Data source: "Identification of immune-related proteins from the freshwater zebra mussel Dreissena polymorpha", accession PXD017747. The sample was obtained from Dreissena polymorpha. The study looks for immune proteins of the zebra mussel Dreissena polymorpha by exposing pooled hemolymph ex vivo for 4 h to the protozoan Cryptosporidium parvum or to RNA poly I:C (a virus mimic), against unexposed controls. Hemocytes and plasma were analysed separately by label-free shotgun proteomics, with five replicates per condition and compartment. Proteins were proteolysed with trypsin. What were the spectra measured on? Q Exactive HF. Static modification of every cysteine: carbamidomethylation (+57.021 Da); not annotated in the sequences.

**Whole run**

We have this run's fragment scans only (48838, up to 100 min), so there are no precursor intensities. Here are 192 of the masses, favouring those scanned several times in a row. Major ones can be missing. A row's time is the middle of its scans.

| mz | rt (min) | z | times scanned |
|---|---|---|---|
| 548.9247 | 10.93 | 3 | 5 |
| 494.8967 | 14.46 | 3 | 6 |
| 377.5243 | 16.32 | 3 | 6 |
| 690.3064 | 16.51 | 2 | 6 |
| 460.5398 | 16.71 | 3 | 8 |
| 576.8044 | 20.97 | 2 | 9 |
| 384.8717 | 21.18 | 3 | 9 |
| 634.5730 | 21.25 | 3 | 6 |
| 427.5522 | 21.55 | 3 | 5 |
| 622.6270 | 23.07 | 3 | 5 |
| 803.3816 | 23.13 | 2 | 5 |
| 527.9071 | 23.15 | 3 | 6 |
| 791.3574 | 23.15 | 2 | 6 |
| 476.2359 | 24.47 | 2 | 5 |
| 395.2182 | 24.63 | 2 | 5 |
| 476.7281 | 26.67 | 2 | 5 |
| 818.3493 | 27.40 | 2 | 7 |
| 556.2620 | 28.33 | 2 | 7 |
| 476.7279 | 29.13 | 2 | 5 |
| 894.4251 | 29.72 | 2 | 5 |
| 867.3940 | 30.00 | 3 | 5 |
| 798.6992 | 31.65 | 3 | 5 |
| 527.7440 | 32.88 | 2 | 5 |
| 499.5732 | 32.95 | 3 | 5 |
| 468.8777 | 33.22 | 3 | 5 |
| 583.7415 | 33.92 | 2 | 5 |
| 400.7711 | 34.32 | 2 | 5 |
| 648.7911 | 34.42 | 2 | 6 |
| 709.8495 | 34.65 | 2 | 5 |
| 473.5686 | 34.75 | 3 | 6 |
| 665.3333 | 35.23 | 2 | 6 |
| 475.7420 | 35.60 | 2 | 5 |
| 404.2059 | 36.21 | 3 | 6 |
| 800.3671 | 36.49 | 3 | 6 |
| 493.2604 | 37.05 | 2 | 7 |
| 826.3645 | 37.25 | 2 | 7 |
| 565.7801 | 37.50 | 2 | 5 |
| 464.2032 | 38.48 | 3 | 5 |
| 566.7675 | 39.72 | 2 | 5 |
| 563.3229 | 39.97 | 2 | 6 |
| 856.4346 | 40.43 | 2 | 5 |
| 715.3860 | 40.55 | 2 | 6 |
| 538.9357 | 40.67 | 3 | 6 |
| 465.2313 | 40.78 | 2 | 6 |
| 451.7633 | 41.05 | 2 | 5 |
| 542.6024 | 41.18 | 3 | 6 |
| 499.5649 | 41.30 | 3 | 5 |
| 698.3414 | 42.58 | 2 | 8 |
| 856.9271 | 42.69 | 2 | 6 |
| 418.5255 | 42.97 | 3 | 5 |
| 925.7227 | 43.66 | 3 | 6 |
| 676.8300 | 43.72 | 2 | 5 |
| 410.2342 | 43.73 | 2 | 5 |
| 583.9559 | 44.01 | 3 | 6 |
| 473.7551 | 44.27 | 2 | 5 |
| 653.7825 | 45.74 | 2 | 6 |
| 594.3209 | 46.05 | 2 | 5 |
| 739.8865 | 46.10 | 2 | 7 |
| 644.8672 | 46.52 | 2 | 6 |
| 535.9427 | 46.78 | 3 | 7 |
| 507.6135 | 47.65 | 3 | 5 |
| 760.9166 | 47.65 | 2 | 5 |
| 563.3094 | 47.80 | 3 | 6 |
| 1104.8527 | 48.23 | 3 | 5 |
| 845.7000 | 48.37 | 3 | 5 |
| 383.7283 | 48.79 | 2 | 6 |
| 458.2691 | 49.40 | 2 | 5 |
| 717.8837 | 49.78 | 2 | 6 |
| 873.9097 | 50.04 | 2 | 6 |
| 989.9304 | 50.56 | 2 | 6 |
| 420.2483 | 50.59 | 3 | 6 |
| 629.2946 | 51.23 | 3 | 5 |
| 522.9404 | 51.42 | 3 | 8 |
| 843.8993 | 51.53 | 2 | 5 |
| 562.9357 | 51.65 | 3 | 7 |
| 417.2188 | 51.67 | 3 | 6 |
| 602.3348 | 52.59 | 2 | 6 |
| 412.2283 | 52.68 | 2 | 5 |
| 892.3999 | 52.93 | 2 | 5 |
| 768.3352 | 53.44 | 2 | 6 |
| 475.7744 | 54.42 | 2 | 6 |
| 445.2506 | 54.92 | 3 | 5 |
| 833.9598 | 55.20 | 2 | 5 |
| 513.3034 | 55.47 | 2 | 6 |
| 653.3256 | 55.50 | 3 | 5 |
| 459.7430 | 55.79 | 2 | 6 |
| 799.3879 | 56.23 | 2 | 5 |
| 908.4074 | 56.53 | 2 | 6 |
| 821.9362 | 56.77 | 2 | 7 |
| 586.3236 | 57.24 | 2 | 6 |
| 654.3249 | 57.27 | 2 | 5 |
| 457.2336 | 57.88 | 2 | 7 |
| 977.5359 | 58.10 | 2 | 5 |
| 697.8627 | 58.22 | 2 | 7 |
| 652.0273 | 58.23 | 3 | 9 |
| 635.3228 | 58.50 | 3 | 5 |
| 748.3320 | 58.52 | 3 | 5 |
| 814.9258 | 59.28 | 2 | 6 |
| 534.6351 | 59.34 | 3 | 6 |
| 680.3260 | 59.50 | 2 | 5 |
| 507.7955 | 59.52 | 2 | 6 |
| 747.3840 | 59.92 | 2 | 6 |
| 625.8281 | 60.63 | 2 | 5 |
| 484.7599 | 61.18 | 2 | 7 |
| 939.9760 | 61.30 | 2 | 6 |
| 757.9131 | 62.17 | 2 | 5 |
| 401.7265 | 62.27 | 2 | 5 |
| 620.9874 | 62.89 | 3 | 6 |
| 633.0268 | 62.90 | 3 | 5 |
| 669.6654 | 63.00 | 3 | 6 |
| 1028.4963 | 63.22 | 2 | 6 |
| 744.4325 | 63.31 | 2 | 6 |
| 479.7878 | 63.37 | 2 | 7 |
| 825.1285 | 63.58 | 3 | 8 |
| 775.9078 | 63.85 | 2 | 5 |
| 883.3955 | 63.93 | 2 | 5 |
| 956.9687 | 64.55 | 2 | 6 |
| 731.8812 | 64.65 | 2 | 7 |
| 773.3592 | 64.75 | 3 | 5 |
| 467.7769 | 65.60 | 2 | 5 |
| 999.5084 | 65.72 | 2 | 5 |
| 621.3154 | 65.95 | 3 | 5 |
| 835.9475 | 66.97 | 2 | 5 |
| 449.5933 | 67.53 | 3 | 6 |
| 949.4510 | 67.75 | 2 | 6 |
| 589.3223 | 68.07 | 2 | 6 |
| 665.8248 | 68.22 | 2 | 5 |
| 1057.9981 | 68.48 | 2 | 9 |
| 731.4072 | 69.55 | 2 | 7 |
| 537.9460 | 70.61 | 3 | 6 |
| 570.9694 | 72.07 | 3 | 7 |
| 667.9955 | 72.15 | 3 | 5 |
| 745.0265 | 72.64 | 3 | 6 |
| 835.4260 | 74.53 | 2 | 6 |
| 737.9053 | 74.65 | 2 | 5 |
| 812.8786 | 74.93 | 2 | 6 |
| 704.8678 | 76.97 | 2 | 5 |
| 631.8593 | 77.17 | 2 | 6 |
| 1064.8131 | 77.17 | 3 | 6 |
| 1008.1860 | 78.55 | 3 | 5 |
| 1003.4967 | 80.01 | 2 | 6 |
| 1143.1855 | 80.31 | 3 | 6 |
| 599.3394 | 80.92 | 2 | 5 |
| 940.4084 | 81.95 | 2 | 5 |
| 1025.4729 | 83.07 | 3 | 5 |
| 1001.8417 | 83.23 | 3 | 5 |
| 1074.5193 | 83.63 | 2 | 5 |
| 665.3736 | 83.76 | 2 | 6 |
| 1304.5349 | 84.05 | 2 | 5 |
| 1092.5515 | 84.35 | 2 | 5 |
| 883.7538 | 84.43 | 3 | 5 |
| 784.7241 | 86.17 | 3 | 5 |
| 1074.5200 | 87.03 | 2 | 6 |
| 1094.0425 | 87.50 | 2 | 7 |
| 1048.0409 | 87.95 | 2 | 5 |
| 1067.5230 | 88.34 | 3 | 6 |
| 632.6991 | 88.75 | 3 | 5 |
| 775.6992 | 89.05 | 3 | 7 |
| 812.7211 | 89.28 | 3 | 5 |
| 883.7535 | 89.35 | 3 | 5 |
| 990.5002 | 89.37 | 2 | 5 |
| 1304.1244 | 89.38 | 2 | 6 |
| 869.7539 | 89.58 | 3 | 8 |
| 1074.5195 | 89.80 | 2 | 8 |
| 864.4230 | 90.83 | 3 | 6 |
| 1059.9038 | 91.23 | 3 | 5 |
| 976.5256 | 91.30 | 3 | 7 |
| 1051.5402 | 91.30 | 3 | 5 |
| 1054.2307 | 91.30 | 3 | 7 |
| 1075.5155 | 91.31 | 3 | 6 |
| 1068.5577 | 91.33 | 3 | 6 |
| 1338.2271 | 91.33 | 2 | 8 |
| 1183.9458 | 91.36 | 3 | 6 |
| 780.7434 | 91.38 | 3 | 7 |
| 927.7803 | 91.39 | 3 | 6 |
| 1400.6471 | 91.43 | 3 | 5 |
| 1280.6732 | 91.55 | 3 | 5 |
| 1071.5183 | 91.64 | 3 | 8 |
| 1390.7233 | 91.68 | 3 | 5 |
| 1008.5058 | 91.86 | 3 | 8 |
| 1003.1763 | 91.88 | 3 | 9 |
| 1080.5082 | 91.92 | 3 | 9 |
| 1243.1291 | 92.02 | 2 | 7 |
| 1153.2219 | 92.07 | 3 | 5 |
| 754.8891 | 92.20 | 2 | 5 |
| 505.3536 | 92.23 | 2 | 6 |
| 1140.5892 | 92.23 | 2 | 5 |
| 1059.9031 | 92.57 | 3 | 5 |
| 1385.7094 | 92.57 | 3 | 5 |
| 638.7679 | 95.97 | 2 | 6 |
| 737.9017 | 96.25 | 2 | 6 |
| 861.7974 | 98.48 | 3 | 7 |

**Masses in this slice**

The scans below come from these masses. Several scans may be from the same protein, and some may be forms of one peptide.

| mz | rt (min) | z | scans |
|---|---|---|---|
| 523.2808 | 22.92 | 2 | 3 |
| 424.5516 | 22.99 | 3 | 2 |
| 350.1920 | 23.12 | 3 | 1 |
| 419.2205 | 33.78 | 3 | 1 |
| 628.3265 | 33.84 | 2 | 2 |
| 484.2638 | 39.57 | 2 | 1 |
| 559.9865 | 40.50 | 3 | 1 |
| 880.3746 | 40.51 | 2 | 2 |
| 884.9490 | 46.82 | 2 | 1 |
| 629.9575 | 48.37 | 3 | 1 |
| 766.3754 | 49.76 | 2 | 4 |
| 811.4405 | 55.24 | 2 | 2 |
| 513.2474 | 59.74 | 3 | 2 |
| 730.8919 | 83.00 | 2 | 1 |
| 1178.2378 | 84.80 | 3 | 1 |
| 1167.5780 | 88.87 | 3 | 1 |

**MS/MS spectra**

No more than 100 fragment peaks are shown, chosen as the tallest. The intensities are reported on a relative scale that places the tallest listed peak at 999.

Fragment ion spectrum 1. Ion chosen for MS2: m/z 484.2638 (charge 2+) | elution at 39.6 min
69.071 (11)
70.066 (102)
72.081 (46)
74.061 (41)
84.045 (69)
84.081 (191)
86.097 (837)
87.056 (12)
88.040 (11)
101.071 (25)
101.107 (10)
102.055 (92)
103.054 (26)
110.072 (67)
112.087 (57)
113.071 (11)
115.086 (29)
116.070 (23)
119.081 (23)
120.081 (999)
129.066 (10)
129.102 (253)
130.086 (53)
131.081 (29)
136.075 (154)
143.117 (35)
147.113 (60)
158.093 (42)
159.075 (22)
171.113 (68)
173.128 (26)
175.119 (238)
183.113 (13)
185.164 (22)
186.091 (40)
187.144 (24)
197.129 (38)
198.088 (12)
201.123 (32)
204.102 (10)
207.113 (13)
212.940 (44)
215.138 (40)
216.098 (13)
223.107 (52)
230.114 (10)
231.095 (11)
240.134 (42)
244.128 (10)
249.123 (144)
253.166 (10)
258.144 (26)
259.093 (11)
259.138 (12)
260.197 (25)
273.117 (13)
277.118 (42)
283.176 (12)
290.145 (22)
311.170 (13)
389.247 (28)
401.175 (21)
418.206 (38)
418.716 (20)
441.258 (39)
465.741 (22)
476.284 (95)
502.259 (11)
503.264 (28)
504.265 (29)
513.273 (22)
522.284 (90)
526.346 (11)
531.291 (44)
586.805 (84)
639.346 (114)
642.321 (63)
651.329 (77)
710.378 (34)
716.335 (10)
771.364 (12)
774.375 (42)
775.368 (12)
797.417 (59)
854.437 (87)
Peak annotations:
175.119  y1 +R
389.247  y3 +LT
476.284  y4 +S
639.346  y5 +Y
710.378  y6 +A
797.417  y7 +S
854.437  y8 +G
171.113  b2 +LG
258.144  b3 +S
158.093  y1-NH3
259.138  y2-NH3
418.716  y8-H2O++
240.134  b3-H2O
311.170  b4-H2O
143.117  a2
198.088  GSA-H2O internal
216.098  GSA internal
74.061  imm(T)
86.097  imm(L/I)
112.087  imm(R-NH3)
136.075  imm(Y)
Putative IDs:
1) LGSAYSLTR (high, 99%)
Protein: Cystatin domain-containing protein (DPMN_018068, A0A9D4NFW8)

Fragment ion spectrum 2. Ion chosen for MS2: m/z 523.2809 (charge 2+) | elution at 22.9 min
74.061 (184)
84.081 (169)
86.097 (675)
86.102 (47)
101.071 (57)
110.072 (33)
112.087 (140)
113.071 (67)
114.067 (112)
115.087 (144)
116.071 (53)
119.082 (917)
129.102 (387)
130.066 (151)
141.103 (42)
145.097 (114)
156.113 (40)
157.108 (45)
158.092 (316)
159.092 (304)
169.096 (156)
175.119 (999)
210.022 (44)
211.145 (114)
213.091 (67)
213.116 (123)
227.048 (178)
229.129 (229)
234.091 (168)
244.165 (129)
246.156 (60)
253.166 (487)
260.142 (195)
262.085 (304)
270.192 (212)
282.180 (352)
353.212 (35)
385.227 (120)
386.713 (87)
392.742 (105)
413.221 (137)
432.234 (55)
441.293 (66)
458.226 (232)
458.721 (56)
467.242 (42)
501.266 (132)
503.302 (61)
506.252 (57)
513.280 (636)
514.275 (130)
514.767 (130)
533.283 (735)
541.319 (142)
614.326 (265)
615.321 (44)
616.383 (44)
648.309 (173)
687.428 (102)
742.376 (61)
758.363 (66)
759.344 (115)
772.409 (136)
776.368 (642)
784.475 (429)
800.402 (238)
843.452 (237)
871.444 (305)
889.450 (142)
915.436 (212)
Peak annotations:
175.119  y1 +R
246.156  y2 +A
432.234  y3 +W
533.283  y4 +T
648.309  y5 +D
776.368  y6 +Q
270.192  b2 +LR
513.280  b4 +QD
614.326  b5 +T
800.402  b6 +W
871.444  b7 +A
157.108  y1-H2O
158.092  y1-NH3
229.129  y2-NH3
758.363  y6-H2O
759.344  y6-NH3
915.436  y7-NH3
458.226  y7-NH3++
253.166  b2-NH3
772.409  a6
843.452  a7
514.275  p-H2O++
514.767  p-NH3++
74.061  imm(T)
86.097  imm(L/I)
101.071  imm(Q)
112.087  imm(R-NH3)
159.092  imm(W)
Putative IDs:
1) LRQDTWAR (high, 99%)
Protein: Reelin (DPMN_004902, A0A9D4RW06)

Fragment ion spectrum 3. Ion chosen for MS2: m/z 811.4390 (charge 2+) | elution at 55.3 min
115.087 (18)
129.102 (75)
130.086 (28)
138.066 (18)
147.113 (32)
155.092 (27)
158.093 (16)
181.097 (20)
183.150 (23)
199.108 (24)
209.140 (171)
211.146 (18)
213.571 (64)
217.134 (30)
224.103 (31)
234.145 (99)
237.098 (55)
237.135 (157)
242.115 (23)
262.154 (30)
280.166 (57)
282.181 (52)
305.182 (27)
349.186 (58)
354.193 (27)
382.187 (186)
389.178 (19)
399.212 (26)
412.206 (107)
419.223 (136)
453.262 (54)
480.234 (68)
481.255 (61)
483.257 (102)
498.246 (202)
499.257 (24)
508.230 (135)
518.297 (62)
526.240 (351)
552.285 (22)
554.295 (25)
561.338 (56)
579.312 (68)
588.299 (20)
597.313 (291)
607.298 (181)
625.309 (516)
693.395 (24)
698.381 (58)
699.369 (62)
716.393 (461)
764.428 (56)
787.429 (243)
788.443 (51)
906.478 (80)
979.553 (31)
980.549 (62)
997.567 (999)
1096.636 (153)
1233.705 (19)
Peak annotations:
147.113  y1 +K
234.145  y2 +S
305.182  y3 +A
419.223  y4 +N
518.297  y5 +V
716.393  y7 +PT
787.429  y8 +A
997.567  y10 +PI
1096.636  y11 +V
242.115  b3 +GSP
389.178  b4 +F
526.240  b5 +H
625.309  b6 +V
906.478  b9 +PIA
129.102  y1-H2O
130.086  y1-NH3
698.381  y7-H2O
699.369  y7-NH3
979.553  y10-H2O
980.549  y10-NH3
224.103  b3-H2O
508.230  b5-H2O
607.298  b6-H2O
498.246  a5
597.313  a6
181.097  PT-H2O internal
183.150  PI-CO internal
199.108  PT internal
209.140  HV-CO internal
211.146  PI internal
237.135  HV internal
282.181  PIA internal
382.187  PFH internal
481.255  PFHV internal
483.257  PTVNA internal
Putative IDs:
1) GSPFHVPIAPTVNASK (medium, 75%)
2) anything else (very low, 25%)

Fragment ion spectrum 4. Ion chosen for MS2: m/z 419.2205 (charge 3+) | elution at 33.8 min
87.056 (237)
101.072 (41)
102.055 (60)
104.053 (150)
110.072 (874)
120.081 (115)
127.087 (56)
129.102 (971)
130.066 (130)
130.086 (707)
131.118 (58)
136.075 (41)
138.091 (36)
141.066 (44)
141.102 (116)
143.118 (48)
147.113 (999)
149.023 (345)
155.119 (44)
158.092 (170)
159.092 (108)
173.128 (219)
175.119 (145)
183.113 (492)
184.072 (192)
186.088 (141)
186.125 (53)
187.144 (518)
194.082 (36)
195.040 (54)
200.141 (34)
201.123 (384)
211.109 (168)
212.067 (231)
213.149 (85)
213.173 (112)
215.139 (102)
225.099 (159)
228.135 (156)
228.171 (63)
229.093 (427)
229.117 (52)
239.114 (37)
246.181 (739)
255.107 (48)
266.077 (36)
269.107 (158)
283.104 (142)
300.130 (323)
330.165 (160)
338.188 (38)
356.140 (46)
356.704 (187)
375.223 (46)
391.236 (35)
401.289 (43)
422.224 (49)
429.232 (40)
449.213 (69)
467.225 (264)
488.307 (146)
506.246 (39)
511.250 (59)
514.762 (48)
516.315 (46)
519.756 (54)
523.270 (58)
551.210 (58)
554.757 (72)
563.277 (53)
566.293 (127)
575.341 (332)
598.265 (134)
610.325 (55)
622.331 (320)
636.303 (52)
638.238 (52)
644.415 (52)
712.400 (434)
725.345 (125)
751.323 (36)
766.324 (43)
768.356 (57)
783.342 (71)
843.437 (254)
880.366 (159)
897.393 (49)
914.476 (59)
Peak annotations:
147.113  y1 +K
246.181  y2 +V
375.223  y3 +E
488.307  y4 +L
712.400  y6 +H[+15.9949]A
356.704  y6++
843.437  y7 +M
422.224  y7++
914.476  y8 +A
514.762  y9++ +N
228.135  b2 +LN
129.102  y1-H2O
130.086  y1-NH3
228.171  y2-H2O
506.246  y9-NH3++
563.277  y10-NH3++
211.109  b2-NH3
751.323  b7-NH3
200.141  a2
300.130  NNA internal
356.140  AMH[+15.9949] internal
467.225  H[+15.9949]ALE internal
87.056  imm(N)
102.055  imm(E)
104.053  imm(M)
110.072  imm(H)
Putative IDs:
1) LNNAMH[+15.9949]ALEVK (low, 55%)
2) LNNAM[+15.9949]HALEVK (low, 45%)
Positional isomers that this scan does not fully resolve.
Protein: C1q domain-containing protein (DPMN_192711, A0A9D3Y575)

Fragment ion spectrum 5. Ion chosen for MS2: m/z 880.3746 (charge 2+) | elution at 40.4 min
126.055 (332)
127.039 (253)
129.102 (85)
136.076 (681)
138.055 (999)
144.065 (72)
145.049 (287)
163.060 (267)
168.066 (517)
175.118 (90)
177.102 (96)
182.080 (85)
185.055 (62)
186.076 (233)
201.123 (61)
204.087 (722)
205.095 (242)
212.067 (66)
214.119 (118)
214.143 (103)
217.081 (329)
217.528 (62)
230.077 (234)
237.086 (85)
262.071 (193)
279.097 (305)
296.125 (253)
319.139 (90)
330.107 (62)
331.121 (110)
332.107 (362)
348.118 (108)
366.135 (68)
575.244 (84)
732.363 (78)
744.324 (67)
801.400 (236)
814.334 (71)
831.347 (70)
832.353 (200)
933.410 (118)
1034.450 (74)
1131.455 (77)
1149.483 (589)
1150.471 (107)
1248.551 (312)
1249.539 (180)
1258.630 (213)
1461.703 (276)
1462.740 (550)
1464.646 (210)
Peak annotations:
182.080  y1 +Y
296.125  y2 +N
205.095  b2 +FG
319.139  b3 +N
832.353  b8
933.410  b9 +T
1034.450  b10 +T
1149.483  b11 +D
575.244  b11++
1248.551  b12 +V
1464.646  b14 +TD
279.097  y2-NH3
1249.539  y11-H2O
814.334  b8-H2O
1131.455  b11-H2O
177.102  a2
136.076  imm(Y)
Putative IDs:
1) FGNSSTTHTTDVTDNY (high, 99%)
Protein: Enoyl reductase (ER) domain-containing protein (DPMN_012866, A0A9D4S1U4)

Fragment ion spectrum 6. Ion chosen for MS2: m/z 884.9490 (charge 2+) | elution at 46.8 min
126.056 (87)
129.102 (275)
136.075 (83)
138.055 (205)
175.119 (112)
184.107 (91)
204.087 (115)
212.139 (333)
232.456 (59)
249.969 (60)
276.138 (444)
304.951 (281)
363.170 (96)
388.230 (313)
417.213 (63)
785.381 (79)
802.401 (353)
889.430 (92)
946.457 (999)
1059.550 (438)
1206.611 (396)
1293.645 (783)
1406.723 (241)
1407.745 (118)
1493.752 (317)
Peak annotations:
175.119  y1 +R
388.230  y3 +NV
802.401  y7
889.430  y8 +S
946.457  y9 +G
1059.550  y10 +I
1206.611  y11 +F
1293.645  y12 +S
1406.723  y13 +I
1493.752  y14 +S
276.138  b2 +M[+15.9949]K
363.170  b3 +S
785.381  y7-NH3
212.139  b2-CH4SO
Putative IDs:
1) M[+15.9949]KSISFIGSPTTDNVR (high, 99%)
Protein: Reelin (DPMN_004902, A0A9D4RW06)

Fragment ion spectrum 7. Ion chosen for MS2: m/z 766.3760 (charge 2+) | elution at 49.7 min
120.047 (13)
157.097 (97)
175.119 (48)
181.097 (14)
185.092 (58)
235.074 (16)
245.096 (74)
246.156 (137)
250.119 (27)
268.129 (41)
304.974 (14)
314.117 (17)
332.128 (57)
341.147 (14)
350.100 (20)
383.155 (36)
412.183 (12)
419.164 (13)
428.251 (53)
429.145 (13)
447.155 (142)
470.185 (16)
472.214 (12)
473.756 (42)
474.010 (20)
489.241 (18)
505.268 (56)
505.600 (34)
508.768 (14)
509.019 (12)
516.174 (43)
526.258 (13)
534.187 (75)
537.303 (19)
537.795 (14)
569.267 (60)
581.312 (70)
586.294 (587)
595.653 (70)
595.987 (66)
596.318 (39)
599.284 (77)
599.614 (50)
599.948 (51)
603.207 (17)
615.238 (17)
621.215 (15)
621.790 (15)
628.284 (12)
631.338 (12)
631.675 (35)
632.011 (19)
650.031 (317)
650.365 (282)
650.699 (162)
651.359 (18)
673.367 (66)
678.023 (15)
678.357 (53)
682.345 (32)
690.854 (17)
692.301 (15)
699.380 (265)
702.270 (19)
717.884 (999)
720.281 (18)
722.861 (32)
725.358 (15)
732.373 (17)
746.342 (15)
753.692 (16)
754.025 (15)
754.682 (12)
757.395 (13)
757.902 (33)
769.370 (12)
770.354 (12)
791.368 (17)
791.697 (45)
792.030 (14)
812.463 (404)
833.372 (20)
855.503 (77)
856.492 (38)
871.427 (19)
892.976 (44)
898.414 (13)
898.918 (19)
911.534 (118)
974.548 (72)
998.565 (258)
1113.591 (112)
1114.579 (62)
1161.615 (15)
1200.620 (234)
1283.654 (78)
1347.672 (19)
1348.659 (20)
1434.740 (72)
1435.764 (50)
Peak annotations:
175.119  y1 +R
246.156  y2 +A
489.241  y4 +NE
586.294  y5 +P
699.380  y6 +L
812.463  y7 +L
911.534  y8 +V
998.565  y9 +S
1113.591  y10 +D
1200.620  y11 +S
1347.672  y12 +M[+15.9949]
722.861  y13++ +P
185.092  b2 +SP
332.128  b3 +M[+15.9949]
419.164  b4 +S
534.187  b5 +D
621.215  b6 +S
720.281  b7 +V
833.372  b8 +L
472.214  y4-NH3
569.267  y5-NH3
682.345  y6-NH3
1283.654  y12-CH4SO
268.129  b3-CH4SO
314.117  b3-H2O
516.174  b5-H2O
603.207  b6-H2O
702.270  b7-H2O
769.370  b8-CH4SO
157.097  a2
235.074  M[+15.9949]S internal
245.096  PM[+15.9949] internal
341.147  PNE internal
350.100  M[+15.9949]SD internal
412.183  PNEA internal
447.155  PM[+15.9949]SD internal
Putative IDs:
1) SPM[+15.9949]SDSVLLPNEAR (high, 99%)
Protein: Reelin (DPMN_004902, A0A9D4RW06)

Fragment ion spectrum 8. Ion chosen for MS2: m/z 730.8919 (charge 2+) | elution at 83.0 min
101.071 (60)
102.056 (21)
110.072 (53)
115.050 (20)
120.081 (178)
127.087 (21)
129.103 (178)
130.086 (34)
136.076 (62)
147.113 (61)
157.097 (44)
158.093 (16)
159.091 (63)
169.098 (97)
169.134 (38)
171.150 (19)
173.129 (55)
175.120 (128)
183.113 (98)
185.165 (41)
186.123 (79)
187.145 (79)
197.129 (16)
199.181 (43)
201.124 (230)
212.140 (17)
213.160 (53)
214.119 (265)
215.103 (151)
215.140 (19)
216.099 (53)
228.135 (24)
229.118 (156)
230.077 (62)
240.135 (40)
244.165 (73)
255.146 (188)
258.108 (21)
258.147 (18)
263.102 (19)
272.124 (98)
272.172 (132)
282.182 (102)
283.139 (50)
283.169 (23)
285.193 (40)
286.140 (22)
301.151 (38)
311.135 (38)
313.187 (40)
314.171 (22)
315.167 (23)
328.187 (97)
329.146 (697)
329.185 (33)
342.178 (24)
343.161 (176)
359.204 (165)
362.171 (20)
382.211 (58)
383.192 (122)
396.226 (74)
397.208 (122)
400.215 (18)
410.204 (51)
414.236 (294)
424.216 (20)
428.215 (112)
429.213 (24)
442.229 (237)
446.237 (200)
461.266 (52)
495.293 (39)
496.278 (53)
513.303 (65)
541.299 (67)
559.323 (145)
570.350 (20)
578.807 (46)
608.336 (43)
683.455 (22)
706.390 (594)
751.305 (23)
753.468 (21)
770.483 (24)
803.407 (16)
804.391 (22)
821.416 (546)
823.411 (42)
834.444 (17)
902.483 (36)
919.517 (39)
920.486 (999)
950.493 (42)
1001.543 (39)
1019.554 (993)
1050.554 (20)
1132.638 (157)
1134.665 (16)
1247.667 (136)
Peak annotations:
175.120  y1 +R
272.172  y2 +P
359.204  y3 +S
446.237  y4 +S
559.323  y5 +I
706.390  y6 +F
821.416  y7 +D
920.486  y8 +V
1019.554  y9 +V
1132.638  y10 +I
1247.667  y11 +D
115.050  b2 +GG
214.119  b3 +V
329.146  b4 +D
442.229  b5 +I
541.299  b6 +V
158.093  y1-NH3
255.146  y2-NH3
342.178  y3-NH3
429.213  y4-NH3
803.407  y7-H2O
804.391  y7-NH3
902.483  y8-H2O
1001.543  y9-H2O
311.135  b4-H2O
424.216  b5-H2O
186.123  a3
301.151  a4
414.236  a5
513.303  a6
129.103  GV-CO internal
157.097  GV internal
173.129  IS-CO internal
183.113  IS-H2O internal
185.165  IV-CO internal
201.124  IS internal
213.160  IV internal
215.103  VD internal
229.118  DI internal
263.102  DF internal
272.124  GVD internal
314.171  VVD internal
328.187  VDI internal
362.171  VDF internal
120.081  imm(F)
Putative IDs:
1) GGVDIVVDFISSPR (high, 99%)
Protein: Enoyl reductase (ER) domain-containing protein (DPMN_012866, A0A9D4S1U4)

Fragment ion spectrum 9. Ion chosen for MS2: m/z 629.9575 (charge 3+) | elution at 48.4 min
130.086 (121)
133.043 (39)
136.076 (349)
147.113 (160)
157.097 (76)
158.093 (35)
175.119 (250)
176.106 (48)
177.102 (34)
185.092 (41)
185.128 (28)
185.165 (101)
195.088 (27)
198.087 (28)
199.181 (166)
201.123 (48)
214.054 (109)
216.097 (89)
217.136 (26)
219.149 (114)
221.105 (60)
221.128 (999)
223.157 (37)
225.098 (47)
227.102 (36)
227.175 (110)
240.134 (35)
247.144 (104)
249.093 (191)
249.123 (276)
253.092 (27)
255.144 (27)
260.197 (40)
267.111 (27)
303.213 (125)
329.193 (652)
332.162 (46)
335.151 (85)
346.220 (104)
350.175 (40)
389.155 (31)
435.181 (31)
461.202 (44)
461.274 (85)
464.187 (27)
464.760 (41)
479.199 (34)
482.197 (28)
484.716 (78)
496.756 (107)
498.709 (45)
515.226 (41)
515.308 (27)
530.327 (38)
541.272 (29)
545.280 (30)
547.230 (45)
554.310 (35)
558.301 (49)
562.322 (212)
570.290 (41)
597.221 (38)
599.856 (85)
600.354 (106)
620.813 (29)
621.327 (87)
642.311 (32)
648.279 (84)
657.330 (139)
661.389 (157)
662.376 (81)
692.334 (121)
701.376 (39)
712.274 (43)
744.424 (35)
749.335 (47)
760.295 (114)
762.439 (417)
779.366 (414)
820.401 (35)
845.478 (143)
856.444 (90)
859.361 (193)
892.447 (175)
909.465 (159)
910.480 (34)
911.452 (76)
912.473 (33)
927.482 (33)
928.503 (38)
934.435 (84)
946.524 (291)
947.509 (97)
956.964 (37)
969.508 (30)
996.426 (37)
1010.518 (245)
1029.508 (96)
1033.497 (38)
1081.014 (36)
Peak annotations:
175.119  y1 +R
329.193  y3 +GP
692.334  y6 +FTD
779.366  y7 +S
892.447  y8 +I
1029.508  y9 +H
216.097  b2 +TN
482.197  b4 +EH
597.221  b5 +D
760.295  b6 +Y
859.361  b7 +V
996.426  b8 +H
498.709  b8++
158.093  y1-NH3
255.144  y2-NH3
198.087  b2-H2O
464.187  b4-H2O
515.226  HDYV internal
136.076  imm(Y)
Putative IDs:
1) TNEHDYVHISFTDGPR (high, 99%)
Protein: Uncharacterized protein (DPMN_000644, A0A9D4RQ45)
Likely interfering peptide: TFTM[+15.9949]TVTNSLK, charge 2, m/z 629.82; its peaks: y1 147.113, b2 249.123, y2 260.197, y4 461.274, y5 562.322, y6 661.389, y7 762.439, y8 909.465, y9 1010.518

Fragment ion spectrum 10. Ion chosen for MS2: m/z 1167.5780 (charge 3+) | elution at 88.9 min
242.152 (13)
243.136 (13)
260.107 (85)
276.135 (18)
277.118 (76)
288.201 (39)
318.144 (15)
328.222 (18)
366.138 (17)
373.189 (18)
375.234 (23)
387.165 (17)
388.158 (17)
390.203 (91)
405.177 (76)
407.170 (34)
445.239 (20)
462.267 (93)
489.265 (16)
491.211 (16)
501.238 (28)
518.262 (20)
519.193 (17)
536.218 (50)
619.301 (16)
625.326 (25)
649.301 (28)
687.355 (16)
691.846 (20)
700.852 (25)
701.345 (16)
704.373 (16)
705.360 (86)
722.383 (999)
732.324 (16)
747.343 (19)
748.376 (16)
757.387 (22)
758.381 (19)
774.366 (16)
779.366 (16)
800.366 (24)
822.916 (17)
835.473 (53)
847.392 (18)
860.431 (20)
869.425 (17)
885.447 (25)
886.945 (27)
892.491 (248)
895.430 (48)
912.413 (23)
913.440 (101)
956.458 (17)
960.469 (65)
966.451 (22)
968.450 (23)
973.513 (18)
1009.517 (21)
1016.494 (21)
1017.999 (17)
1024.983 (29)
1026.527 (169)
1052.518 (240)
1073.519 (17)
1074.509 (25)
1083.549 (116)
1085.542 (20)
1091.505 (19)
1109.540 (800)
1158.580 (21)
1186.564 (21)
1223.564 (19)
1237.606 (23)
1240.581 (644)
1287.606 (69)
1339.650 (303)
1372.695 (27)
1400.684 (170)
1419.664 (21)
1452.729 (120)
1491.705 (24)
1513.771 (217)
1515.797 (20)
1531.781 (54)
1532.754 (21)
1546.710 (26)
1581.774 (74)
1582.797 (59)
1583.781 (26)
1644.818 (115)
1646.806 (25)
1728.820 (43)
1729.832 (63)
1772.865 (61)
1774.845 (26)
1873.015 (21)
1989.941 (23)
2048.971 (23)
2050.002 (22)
Peak annotations:
288.201  y2 +LR
375.234  y3 +S
462.267  y4 +S
625.326  y5 +Y
722.383  y6 +P
835.473  y7 +L
892.491  y8 +G
1052.518  y9 +C
1109.540  y10 +G
1240.581  y11 +M
1339.650  y12 +V
1452.729  y13 +L
1581.774  y14 +E
1728.820  y15 +F
328.222  b3 +LLT
913.440  b8
1026.527  b9 +I
1083.549  b10 +G
1237.606  b12 +PG
1400.684  b13 +Y
700.852  b13++
1513.771  b14 +I
757.387  b14++
1644.818  b15 +M
822.916  b15++
1772.865  b16 +Q
886.945  b16++
960.469  b17++ +F
2048.971  b18 +E
1024.983  b18++
445.239  y4-NH3
704.373  y6-H2O
705.360  y6-NH3
1223.564  y11-NH3
1419.664  y25-H2O++
758.381  b7-H2O
895.430  b8-H2O
691.846  b13-H2O++
748.376  b14-H2O++
1016.494  b18-NH3++
885.447  a8
1372.695  a13
243.136  EL internal
260.107  MQ internal
276.135  QF internal
277.118  FE internal
318.144  PGY internal
373.189  IMQ internal
387.165  QFE-H2O internal
390.203  FEL internal
405.177  QFE internal
518.262  QFEL internal
536.218  MQFE internal
1729.832  y15 isotope
Putative IDs:
1) LLTTESMHIGPGYIMQFELVMGCGLPYSSLR (high, 99%)
Protein: Reelin (DPMN_004902, A0A9D4RW06)

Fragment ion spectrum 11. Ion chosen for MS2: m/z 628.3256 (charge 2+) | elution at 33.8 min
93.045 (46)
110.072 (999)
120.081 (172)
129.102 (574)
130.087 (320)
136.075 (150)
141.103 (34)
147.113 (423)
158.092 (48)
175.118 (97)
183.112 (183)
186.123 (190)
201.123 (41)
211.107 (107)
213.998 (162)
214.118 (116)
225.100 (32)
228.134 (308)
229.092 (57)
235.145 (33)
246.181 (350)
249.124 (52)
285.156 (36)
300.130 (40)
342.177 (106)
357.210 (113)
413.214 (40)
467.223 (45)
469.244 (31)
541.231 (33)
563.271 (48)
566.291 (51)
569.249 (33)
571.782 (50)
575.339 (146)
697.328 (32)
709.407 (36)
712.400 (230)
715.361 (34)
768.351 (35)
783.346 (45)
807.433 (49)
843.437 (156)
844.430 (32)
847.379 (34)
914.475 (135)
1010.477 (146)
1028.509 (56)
Peak annotations:
147.113  y1 +K
246.181  y2 +V
843.437  y7
914.475  y8 +A
1028.509  y9 +N
571.782  y10++ +N
228.134  b2 +LN
342.177  b3 +N
413.214  b4 +A
768.351  b7 +M[+15.9949]HA
1010.477  b9 +LE
129.102  y1-H2O
130.087  y1-NH3
357.210  y3-H2O
563.271  y10-NH3++
211.107  b2-NH3
229.092  NN internal
300.130  NNA internal
110.072  imm(H)
Putative IDs:
1) LNNAM[+15.9949]HALEVK (fairly high, 90%)
2) LNNAMH[+15.9949]ALEVK (very low, 5%)
Positional isomers that this scan does not fully resolve.
Protein: C1q domain-containing protein (DPMN_192711, A0A9D3Y575)

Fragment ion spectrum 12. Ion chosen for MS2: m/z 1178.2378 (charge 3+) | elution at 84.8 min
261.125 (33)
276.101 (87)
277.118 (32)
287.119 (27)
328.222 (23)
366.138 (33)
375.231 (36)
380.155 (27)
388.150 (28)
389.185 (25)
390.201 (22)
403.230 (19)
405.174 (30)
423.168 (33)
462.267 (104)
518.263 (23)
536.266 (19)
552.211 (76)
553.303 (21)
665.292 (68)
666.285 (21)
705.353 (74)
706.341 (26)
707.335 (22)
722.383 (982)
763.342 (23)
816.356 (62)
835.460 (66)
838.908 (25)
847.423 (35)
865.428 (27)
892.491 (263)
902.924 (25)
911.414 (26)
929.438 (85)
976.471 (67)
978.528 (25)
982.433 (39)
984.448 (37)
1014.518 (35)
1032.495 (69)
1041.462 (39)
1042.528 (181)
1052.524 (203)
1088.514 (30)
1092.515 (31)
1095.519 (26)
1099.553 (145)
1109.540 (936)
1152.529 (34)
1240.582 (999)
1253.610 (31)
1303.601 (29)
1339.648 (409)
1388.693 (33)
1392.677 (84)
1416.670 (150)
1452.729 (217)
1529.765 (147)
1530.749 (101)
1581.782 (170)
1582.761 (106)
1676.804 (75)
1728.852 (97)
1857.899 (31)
Compared with scan 10, this peptide measures about 31.98 Da heavier. The peaks in common include scan 10's y8, y9, y10, y11, y12, y13, y14 and y15. Moved by the same mass, divided by the ion's charge: that scan's b15 to 1676.804, b15++ to 838.908, b16++ to 902.924, b17++ to 976.471.
Peak annotations:
375.231  y3 +SLR
462.267  y4 +S
722.383  y6 +PY
835.460  y7 +L
892.491  y8 +G
1052.524  y9 +C
1109.540  y10 +G
1240.582  y11 +M
1339.648  y12 +V
1452.729  y13 +L
1581.782  y14 +E
1728.852  y15 +F
328.222  b3 +LLT
929.438  b8
1042.528  b9 +I
1099.553  b10 +G
1253.610  b12 +PG
1416.670  b13 +Y
1529.765  b14 +I
1676.804  b15 +M[+15.9949]
838.908  b15++
902.924  b16++ +Q
976.471  b17++ +F
705.353  y6-NH3
1092.515  y10-NH3
911.414  b8-H2O
978.528  b9-CH4SO
1032.495  b18-NH3++
1088.514  b19-H2O++
1388.693  a13
261.125  IM[+15.9949] internal
276.101  M[+15.9949]Q internal
277.118  FE internal
389.185  IM[+15.9949]Q internal
390.201  FEL internal
405.174  QFE internal
423.168  M[+15.9949]QF internal
518.263  QFEL internal
552.211  M[+15.9949]QFE internal
Putative IDs:
1) LLTTESM[+15.9949]HIGPGYIM[+15.9949]QFELVMGCGLPYSSLR (high, 99%)
Protein: Reelin (DPMN_004902, A0A9D4RW06)

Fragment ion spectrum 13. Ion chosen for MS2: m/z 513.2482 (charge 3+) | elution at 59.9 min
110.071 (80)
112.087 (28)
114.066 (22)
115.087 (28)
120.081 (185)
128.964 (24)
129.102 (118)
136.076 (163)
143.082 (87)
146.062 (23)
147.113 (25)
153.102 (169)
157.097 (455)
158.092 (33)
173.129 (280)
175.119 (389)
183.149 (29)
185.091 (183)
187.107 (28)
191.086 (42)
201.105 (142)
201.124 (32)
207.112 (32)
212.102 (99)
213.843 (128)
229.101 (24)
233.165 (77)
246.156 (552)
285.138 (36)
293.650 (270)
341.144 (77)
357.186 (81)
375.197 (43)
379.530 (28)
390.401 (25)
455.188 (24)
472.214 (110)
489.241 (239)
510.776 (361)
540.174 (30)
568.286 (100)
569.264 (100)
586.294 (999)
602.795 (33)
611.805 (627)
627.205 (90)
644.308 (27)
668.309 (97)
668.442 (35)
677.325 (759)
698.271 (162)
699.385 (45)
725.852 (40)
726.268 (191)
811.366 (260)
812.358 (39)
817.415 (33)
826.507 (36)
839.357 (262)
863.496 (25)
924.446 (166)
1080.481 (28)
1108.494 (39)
Compared with scan 7, this peptide measures about 5.99 Da heavier. Recurring here: scan 7's b2, y1, y2, y4 and y5. Moved by the same mass, divided by the ion's charge: that scan's b5 to 540.174, b6 to 627.205, b7 to 726.268, b8 to 839.357, y13++ to 725.852.
Peak annotations:
175.119  y1 +R
246.156  y2 +A
375.197  y3 +E
489.241  y4 +N
586.294  y5 +P
293.650  y5++
568.286  y10++
611.805  y11++ +S
677.325  y12++ +M
725.852  y13++ +P
185.091  b2 +SP
540.174  b5 +MSD[+21.9819]
627.205  b6 +S
726.268  b7 +V
839.357  b8 +L
158.092  y1-NH3
357.186  y3-H2O
472.214  y4-NH3
569.264  y5-NH3
285.138  y5-NH3++
602.795  y11-H2O++
157.097  a2
811.366  a8
187.107  SV internal
201.105  PM-CO internal
212.102  PN internal
229.101  PM internal
341.144  PNE internal
112.087  imm(R-NH3)
Putative IDs:
1) SPMSDSVLLPNEAR plus a sodium ion in place of a proton (+21.982 Da), site not determined (fairly high, 90%)
Protein: Reelin (DPMN_004902, A0A9D4RW06)

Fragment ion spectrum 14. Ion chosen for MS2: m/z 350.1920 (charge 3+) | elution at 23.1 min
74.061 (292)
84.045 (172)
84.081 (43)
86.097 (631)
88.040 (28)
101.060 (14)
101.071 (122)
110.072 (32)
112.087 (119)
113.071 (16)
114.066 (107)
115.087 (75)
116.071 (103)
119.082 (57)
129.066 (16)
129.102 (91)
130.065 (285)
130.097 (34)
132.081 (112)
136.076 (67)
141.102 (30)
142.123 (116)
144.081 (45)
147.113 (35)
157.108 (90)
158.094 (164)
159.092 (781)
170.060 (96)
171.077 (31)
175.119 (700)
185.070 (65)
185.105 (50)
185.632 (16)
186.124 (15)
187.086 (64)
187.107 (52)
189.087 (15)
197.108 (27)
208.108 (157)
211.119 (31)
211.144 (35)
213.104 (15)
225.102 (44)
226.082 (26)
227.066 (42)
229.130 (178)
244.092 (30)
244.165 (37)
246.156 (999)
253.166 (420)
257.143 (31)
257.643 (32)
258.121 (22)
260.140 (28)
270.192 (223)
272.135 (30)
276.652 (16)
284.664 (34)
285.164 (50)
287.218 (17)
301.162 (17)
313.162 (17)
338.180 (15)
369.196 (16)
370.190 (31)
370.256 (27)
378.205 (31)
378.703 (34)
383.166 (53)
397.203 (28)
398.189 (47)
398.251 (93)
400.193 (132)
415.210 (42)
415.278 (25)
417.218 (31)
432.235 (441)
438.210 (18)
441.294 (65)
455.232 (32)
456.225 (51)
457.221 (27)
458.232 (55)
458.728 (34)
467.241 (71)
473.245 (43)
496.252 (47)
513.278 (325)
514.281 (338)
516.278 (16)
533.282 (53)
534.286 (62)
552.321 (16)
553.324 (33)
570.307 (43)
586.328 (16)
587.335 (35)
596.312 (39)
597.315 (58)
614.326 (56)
Peak annotations:
175.119  y1 +R
246.156  y2 +A
432.235  y3 +W
533.282  y4 +T
270.192  b2 +LR
398.251  b3 +Q
513.278  b4 +D
257.143  b4++
614.326  b5 +T
157.108  y1-H2O
158.094  y1-NH3
229.130  y2-NH3
415.210  y3-NH3
208.108  y3-NH3++
253.166  b2-NH3
496.252  b4-NH3
596.312  b5-H2O
370.256  a3
586.328  a5
244.092  QD internal
258.121  WA internal
400.193  RQD internal
74.061  imm(T)
84.045  imm(Q-NH3)
86.097  imm(L/I)
88.040  imm(D)
101.071  imm(Q)
112.087  imm(R-NH3)
159.092  imm(W)
257.643  b4++ isotope
514.281  b4 isotope
534.286  y4 isotope
587.335  a5 isotope
597.315  b5-H2O isotope
Putative IDs:
1) LRQDTWAR with an M+3 precursor (high, 99%)
Protein: Reelin (DPMN_004902, A0A9D4RW06)

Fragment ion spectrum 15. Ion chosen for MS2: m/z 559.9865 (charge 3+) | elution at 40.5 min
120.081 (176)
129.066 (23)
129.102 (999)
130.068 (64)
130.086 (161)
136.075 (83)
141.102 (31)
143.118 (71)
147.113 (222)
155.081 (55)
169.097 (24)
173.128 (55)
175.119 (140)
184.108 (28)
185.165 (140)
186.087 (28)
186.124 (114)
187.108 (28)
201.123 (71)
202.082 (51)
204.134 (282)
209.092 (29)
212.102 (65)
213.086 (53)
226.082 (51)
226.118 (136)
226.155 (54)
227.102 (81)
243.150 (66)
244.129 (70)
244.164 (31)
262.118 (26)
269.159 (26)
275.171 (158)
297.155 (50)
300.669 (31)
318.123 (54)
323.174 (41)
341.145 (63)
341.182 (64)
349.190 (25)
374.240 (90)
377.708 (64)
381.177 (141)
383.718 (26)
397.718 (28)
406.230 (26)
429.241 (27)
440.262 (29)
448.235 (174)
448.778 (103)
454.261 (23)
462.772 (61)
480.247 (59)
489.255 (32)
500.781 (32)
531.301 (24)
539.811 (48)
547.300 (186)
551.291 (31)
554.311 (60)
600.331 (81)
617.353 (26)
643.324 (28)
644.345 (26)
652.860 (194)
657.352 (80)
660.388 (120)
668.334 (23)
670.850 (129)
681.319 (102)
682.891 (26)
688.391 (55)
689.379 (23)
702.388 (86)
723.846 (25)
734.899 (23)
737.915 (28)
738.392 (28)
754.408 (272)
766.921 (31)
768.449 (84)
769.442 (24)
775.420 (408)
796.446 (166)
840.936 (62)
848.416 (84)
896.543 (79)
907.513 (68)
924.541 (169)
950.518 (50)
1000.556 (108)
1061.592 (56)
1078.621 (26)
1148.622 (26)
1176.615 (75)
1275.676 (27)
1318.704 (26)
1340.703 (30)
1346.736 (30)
Peak annotations:
147.113  y1 +K
204.134  y2 +G
275.171  y3 +A
374.240  y4 +V
600.331  y6 +PE
300.669  y6++
657.352  y7 +G
754.408  y8 +P
377.708  y8++
1061.592  y11 +PPL
531.301  y11++
682.891  y13++ +FR
775.420  y15++ +GQ
186.124  b2 +KG
617.353  b5 +QFR
406.230  b7++ +PP
924.541  b8 +L
462.772  b8++
1078.621  b10 +PG
539.811  b10++
652.860  b12++ +PE
702.388  b13++ +V
737.915  b14++ +A
129.102  y1-H2O
130.086  y1-NH3
187.108  y2-NH3
1346.736  y13-H2O
738.392  y14-NH3++
766.921  y15-NH3++
169.097  b2-NH3
297.155  b3-NH3
349.190  b6-NH3++
397.718  b7-NH3++
907.513  b8-NH3
454.261  b8-NH3++
644.345  b12-NH3++
896.543  a8
554.311  p-NH3+++
129.066  AG internal
155.081  PG internal
186.087  GQ internal
209.092  PE-H2O internal
227.102  PE internal
381.177  PGPE internal
480.247  PGPEV internal
489.255  GQFR internal
120.081  imm(F)
Putative IDs:
1) KGQFRPPLPGPEVAGK (high, 99%)
Protein: Enoyl reductase (ER) domain-containing protein (DPMN_012866, A0A9D4S1U4)

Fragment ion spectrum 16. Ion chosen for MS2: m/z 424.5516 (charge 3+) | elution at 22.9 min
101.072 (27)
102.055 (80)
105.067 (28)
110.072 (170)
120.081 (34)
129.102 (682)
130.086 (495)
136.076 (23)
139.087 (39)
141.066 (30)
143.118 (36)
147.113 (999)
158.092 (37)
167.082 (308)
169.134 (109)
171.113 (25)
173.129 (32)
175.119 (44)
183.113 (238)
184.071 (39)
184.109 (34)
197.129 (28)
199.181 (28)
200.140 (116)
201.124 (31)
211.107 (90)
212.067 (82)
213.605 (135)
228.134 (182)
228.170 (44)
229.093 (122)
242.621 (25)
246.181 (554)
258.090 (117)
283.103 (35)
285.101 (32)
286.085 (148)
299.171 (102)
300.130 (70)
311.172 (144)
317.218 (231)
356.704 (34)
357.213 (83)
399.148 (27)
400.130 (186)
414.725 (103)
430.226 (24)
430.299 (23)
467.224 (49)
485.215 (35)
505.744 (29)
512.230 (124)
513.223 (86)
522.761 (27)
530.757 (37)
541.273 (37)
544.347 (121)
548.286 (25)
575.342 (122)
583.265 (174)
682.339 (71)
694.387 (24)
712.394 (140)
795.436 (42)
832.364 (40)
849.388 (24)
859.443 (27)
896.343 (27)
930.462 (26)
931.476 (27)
Peak annotations:
147.113  y1 +K
246.181  y2 +V
712.394  y6
356.704  y6++
859.443  y7 +M[+15.9949]
430.226  y7++
522.761  y9++ +NA
228.134  b2 +LN
129.102  y1-H2O
130.086  y1-NH3
228.170  y2-H2O
357.213  y3-H2O
694.387  y6-H2O
795.436  y7-CH4SO
211.107  b2-NH3
200.140  a2
300.130  NNA internal
467.224  H[+15.9949]ALE internal
485.215  M[+15.9949]H[+15.9949]AL internal
102.055  imm(E)
110.072  imm(H)
Putative IDs:
1) LNNAM[+15.9949]H[+15.9949]ALEVK (very low, 30%)
2) anything else (medium, 70%)
Protein: C1q domain-containing protein (DPMN_192711, A0A9D3Y575), if the peptide is right

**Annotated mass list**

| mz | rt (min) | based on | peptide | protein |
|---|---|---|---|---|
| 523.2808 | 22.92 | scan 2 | LRQDTWAR | Reelin (A0A9D4RW06) |
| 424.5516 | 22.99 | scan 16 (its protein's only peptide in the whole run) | LNNAM[+15.9949]H[+15.9949]ALEVK (only a guess) | C1q domain-containing protein (A0A9D3Y575), if the peptide is right (rests on one peptide) |
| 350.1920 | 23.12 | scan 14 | LRQDTWAR with an M+3 precursor | Reelin (A0A9D4RW06) |
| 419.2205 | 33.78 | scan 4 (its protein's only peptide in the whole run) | LNNAMH[+15.9949]ALEVK (site uncertain) | C1q domain-containing protein (A0A9D3Y575) (rests on one peptide) |
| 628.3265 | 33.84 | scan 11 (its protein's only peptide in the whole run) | LNNAM[+15.9949]HALEVK (site uncertain) | C1q domain-containing protein (A0A9D3Y575) (rests on one peptide) |
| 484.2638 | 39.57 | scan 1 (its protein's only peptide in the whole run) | LGSAYSLTR | Cystatin domain-containing protein (A0A9D4NFW8) (rests on one peptide) |
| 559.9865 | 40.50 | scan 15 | KGQFRPPLPGPEVAGK | Enoyl reductase (ER) domain-containing protein (A0A9D4S1U4) |
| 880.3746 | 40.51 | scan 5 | FGNSSTTHTTDVTDNY | Enoyl reductase (ER) domain-containing protein (A0A9D4S1U4) |
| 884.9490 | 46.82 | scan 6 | M[+15.9949]KSISFIGSPTTDNVR | Reelin (A0A9D4RW06) |
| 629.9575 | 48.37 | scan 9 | TNEHDYVHISFTDGPR | Uncharacterized protein (A0A9D4RQ45) |
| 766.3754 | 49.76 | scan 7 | SPM[+15.9949]SDSVLLPNEAR | Reelin (A0A9D4RW06) |
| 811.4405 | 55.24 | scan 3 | GSPFHVPIAPTVNASK (uncertain) | - |
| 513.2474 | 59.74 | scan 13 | SPMSDSVLLPNEAR plus a sodium ion in place of a proton (+21.982 Da), site not determined | Reelin (A0A9D4RW06) |
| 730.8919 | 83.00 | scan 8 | GGVDIVVDFISSPR | Enoyl reductase (ER) domain-containing protein (A0A9D4S1U4) |
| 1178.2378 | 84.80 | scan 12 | LLTTESM[+15.9949]HIGPGYIM[+15.9949]QFELVMGCGLPYSSLR | Reelin (A0A9D4RW06) |
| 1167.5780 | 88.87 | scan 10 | LLTTESMHIGPGYIMQFELVMGCGLPYSSLR | Reelin (A0A9D4RW06) |

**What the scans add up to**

- Scans 2, 6, 7, 10, 12, 13 and 14: 4 peptides of Reelin (DPMN_004902, A0A9D4RW06). These scans cover residues 934-947, 1012-1058 and 1124-1131 of its 1178 residues.
- Scans 5, 8 and 15: 3 peptides of Enoyl reductase (ER) domain-containing protein (DPMN_012866, A0A9D4S1U4). These scans cover residues 65-80, 240-253 and 348-363 of its 363 residues.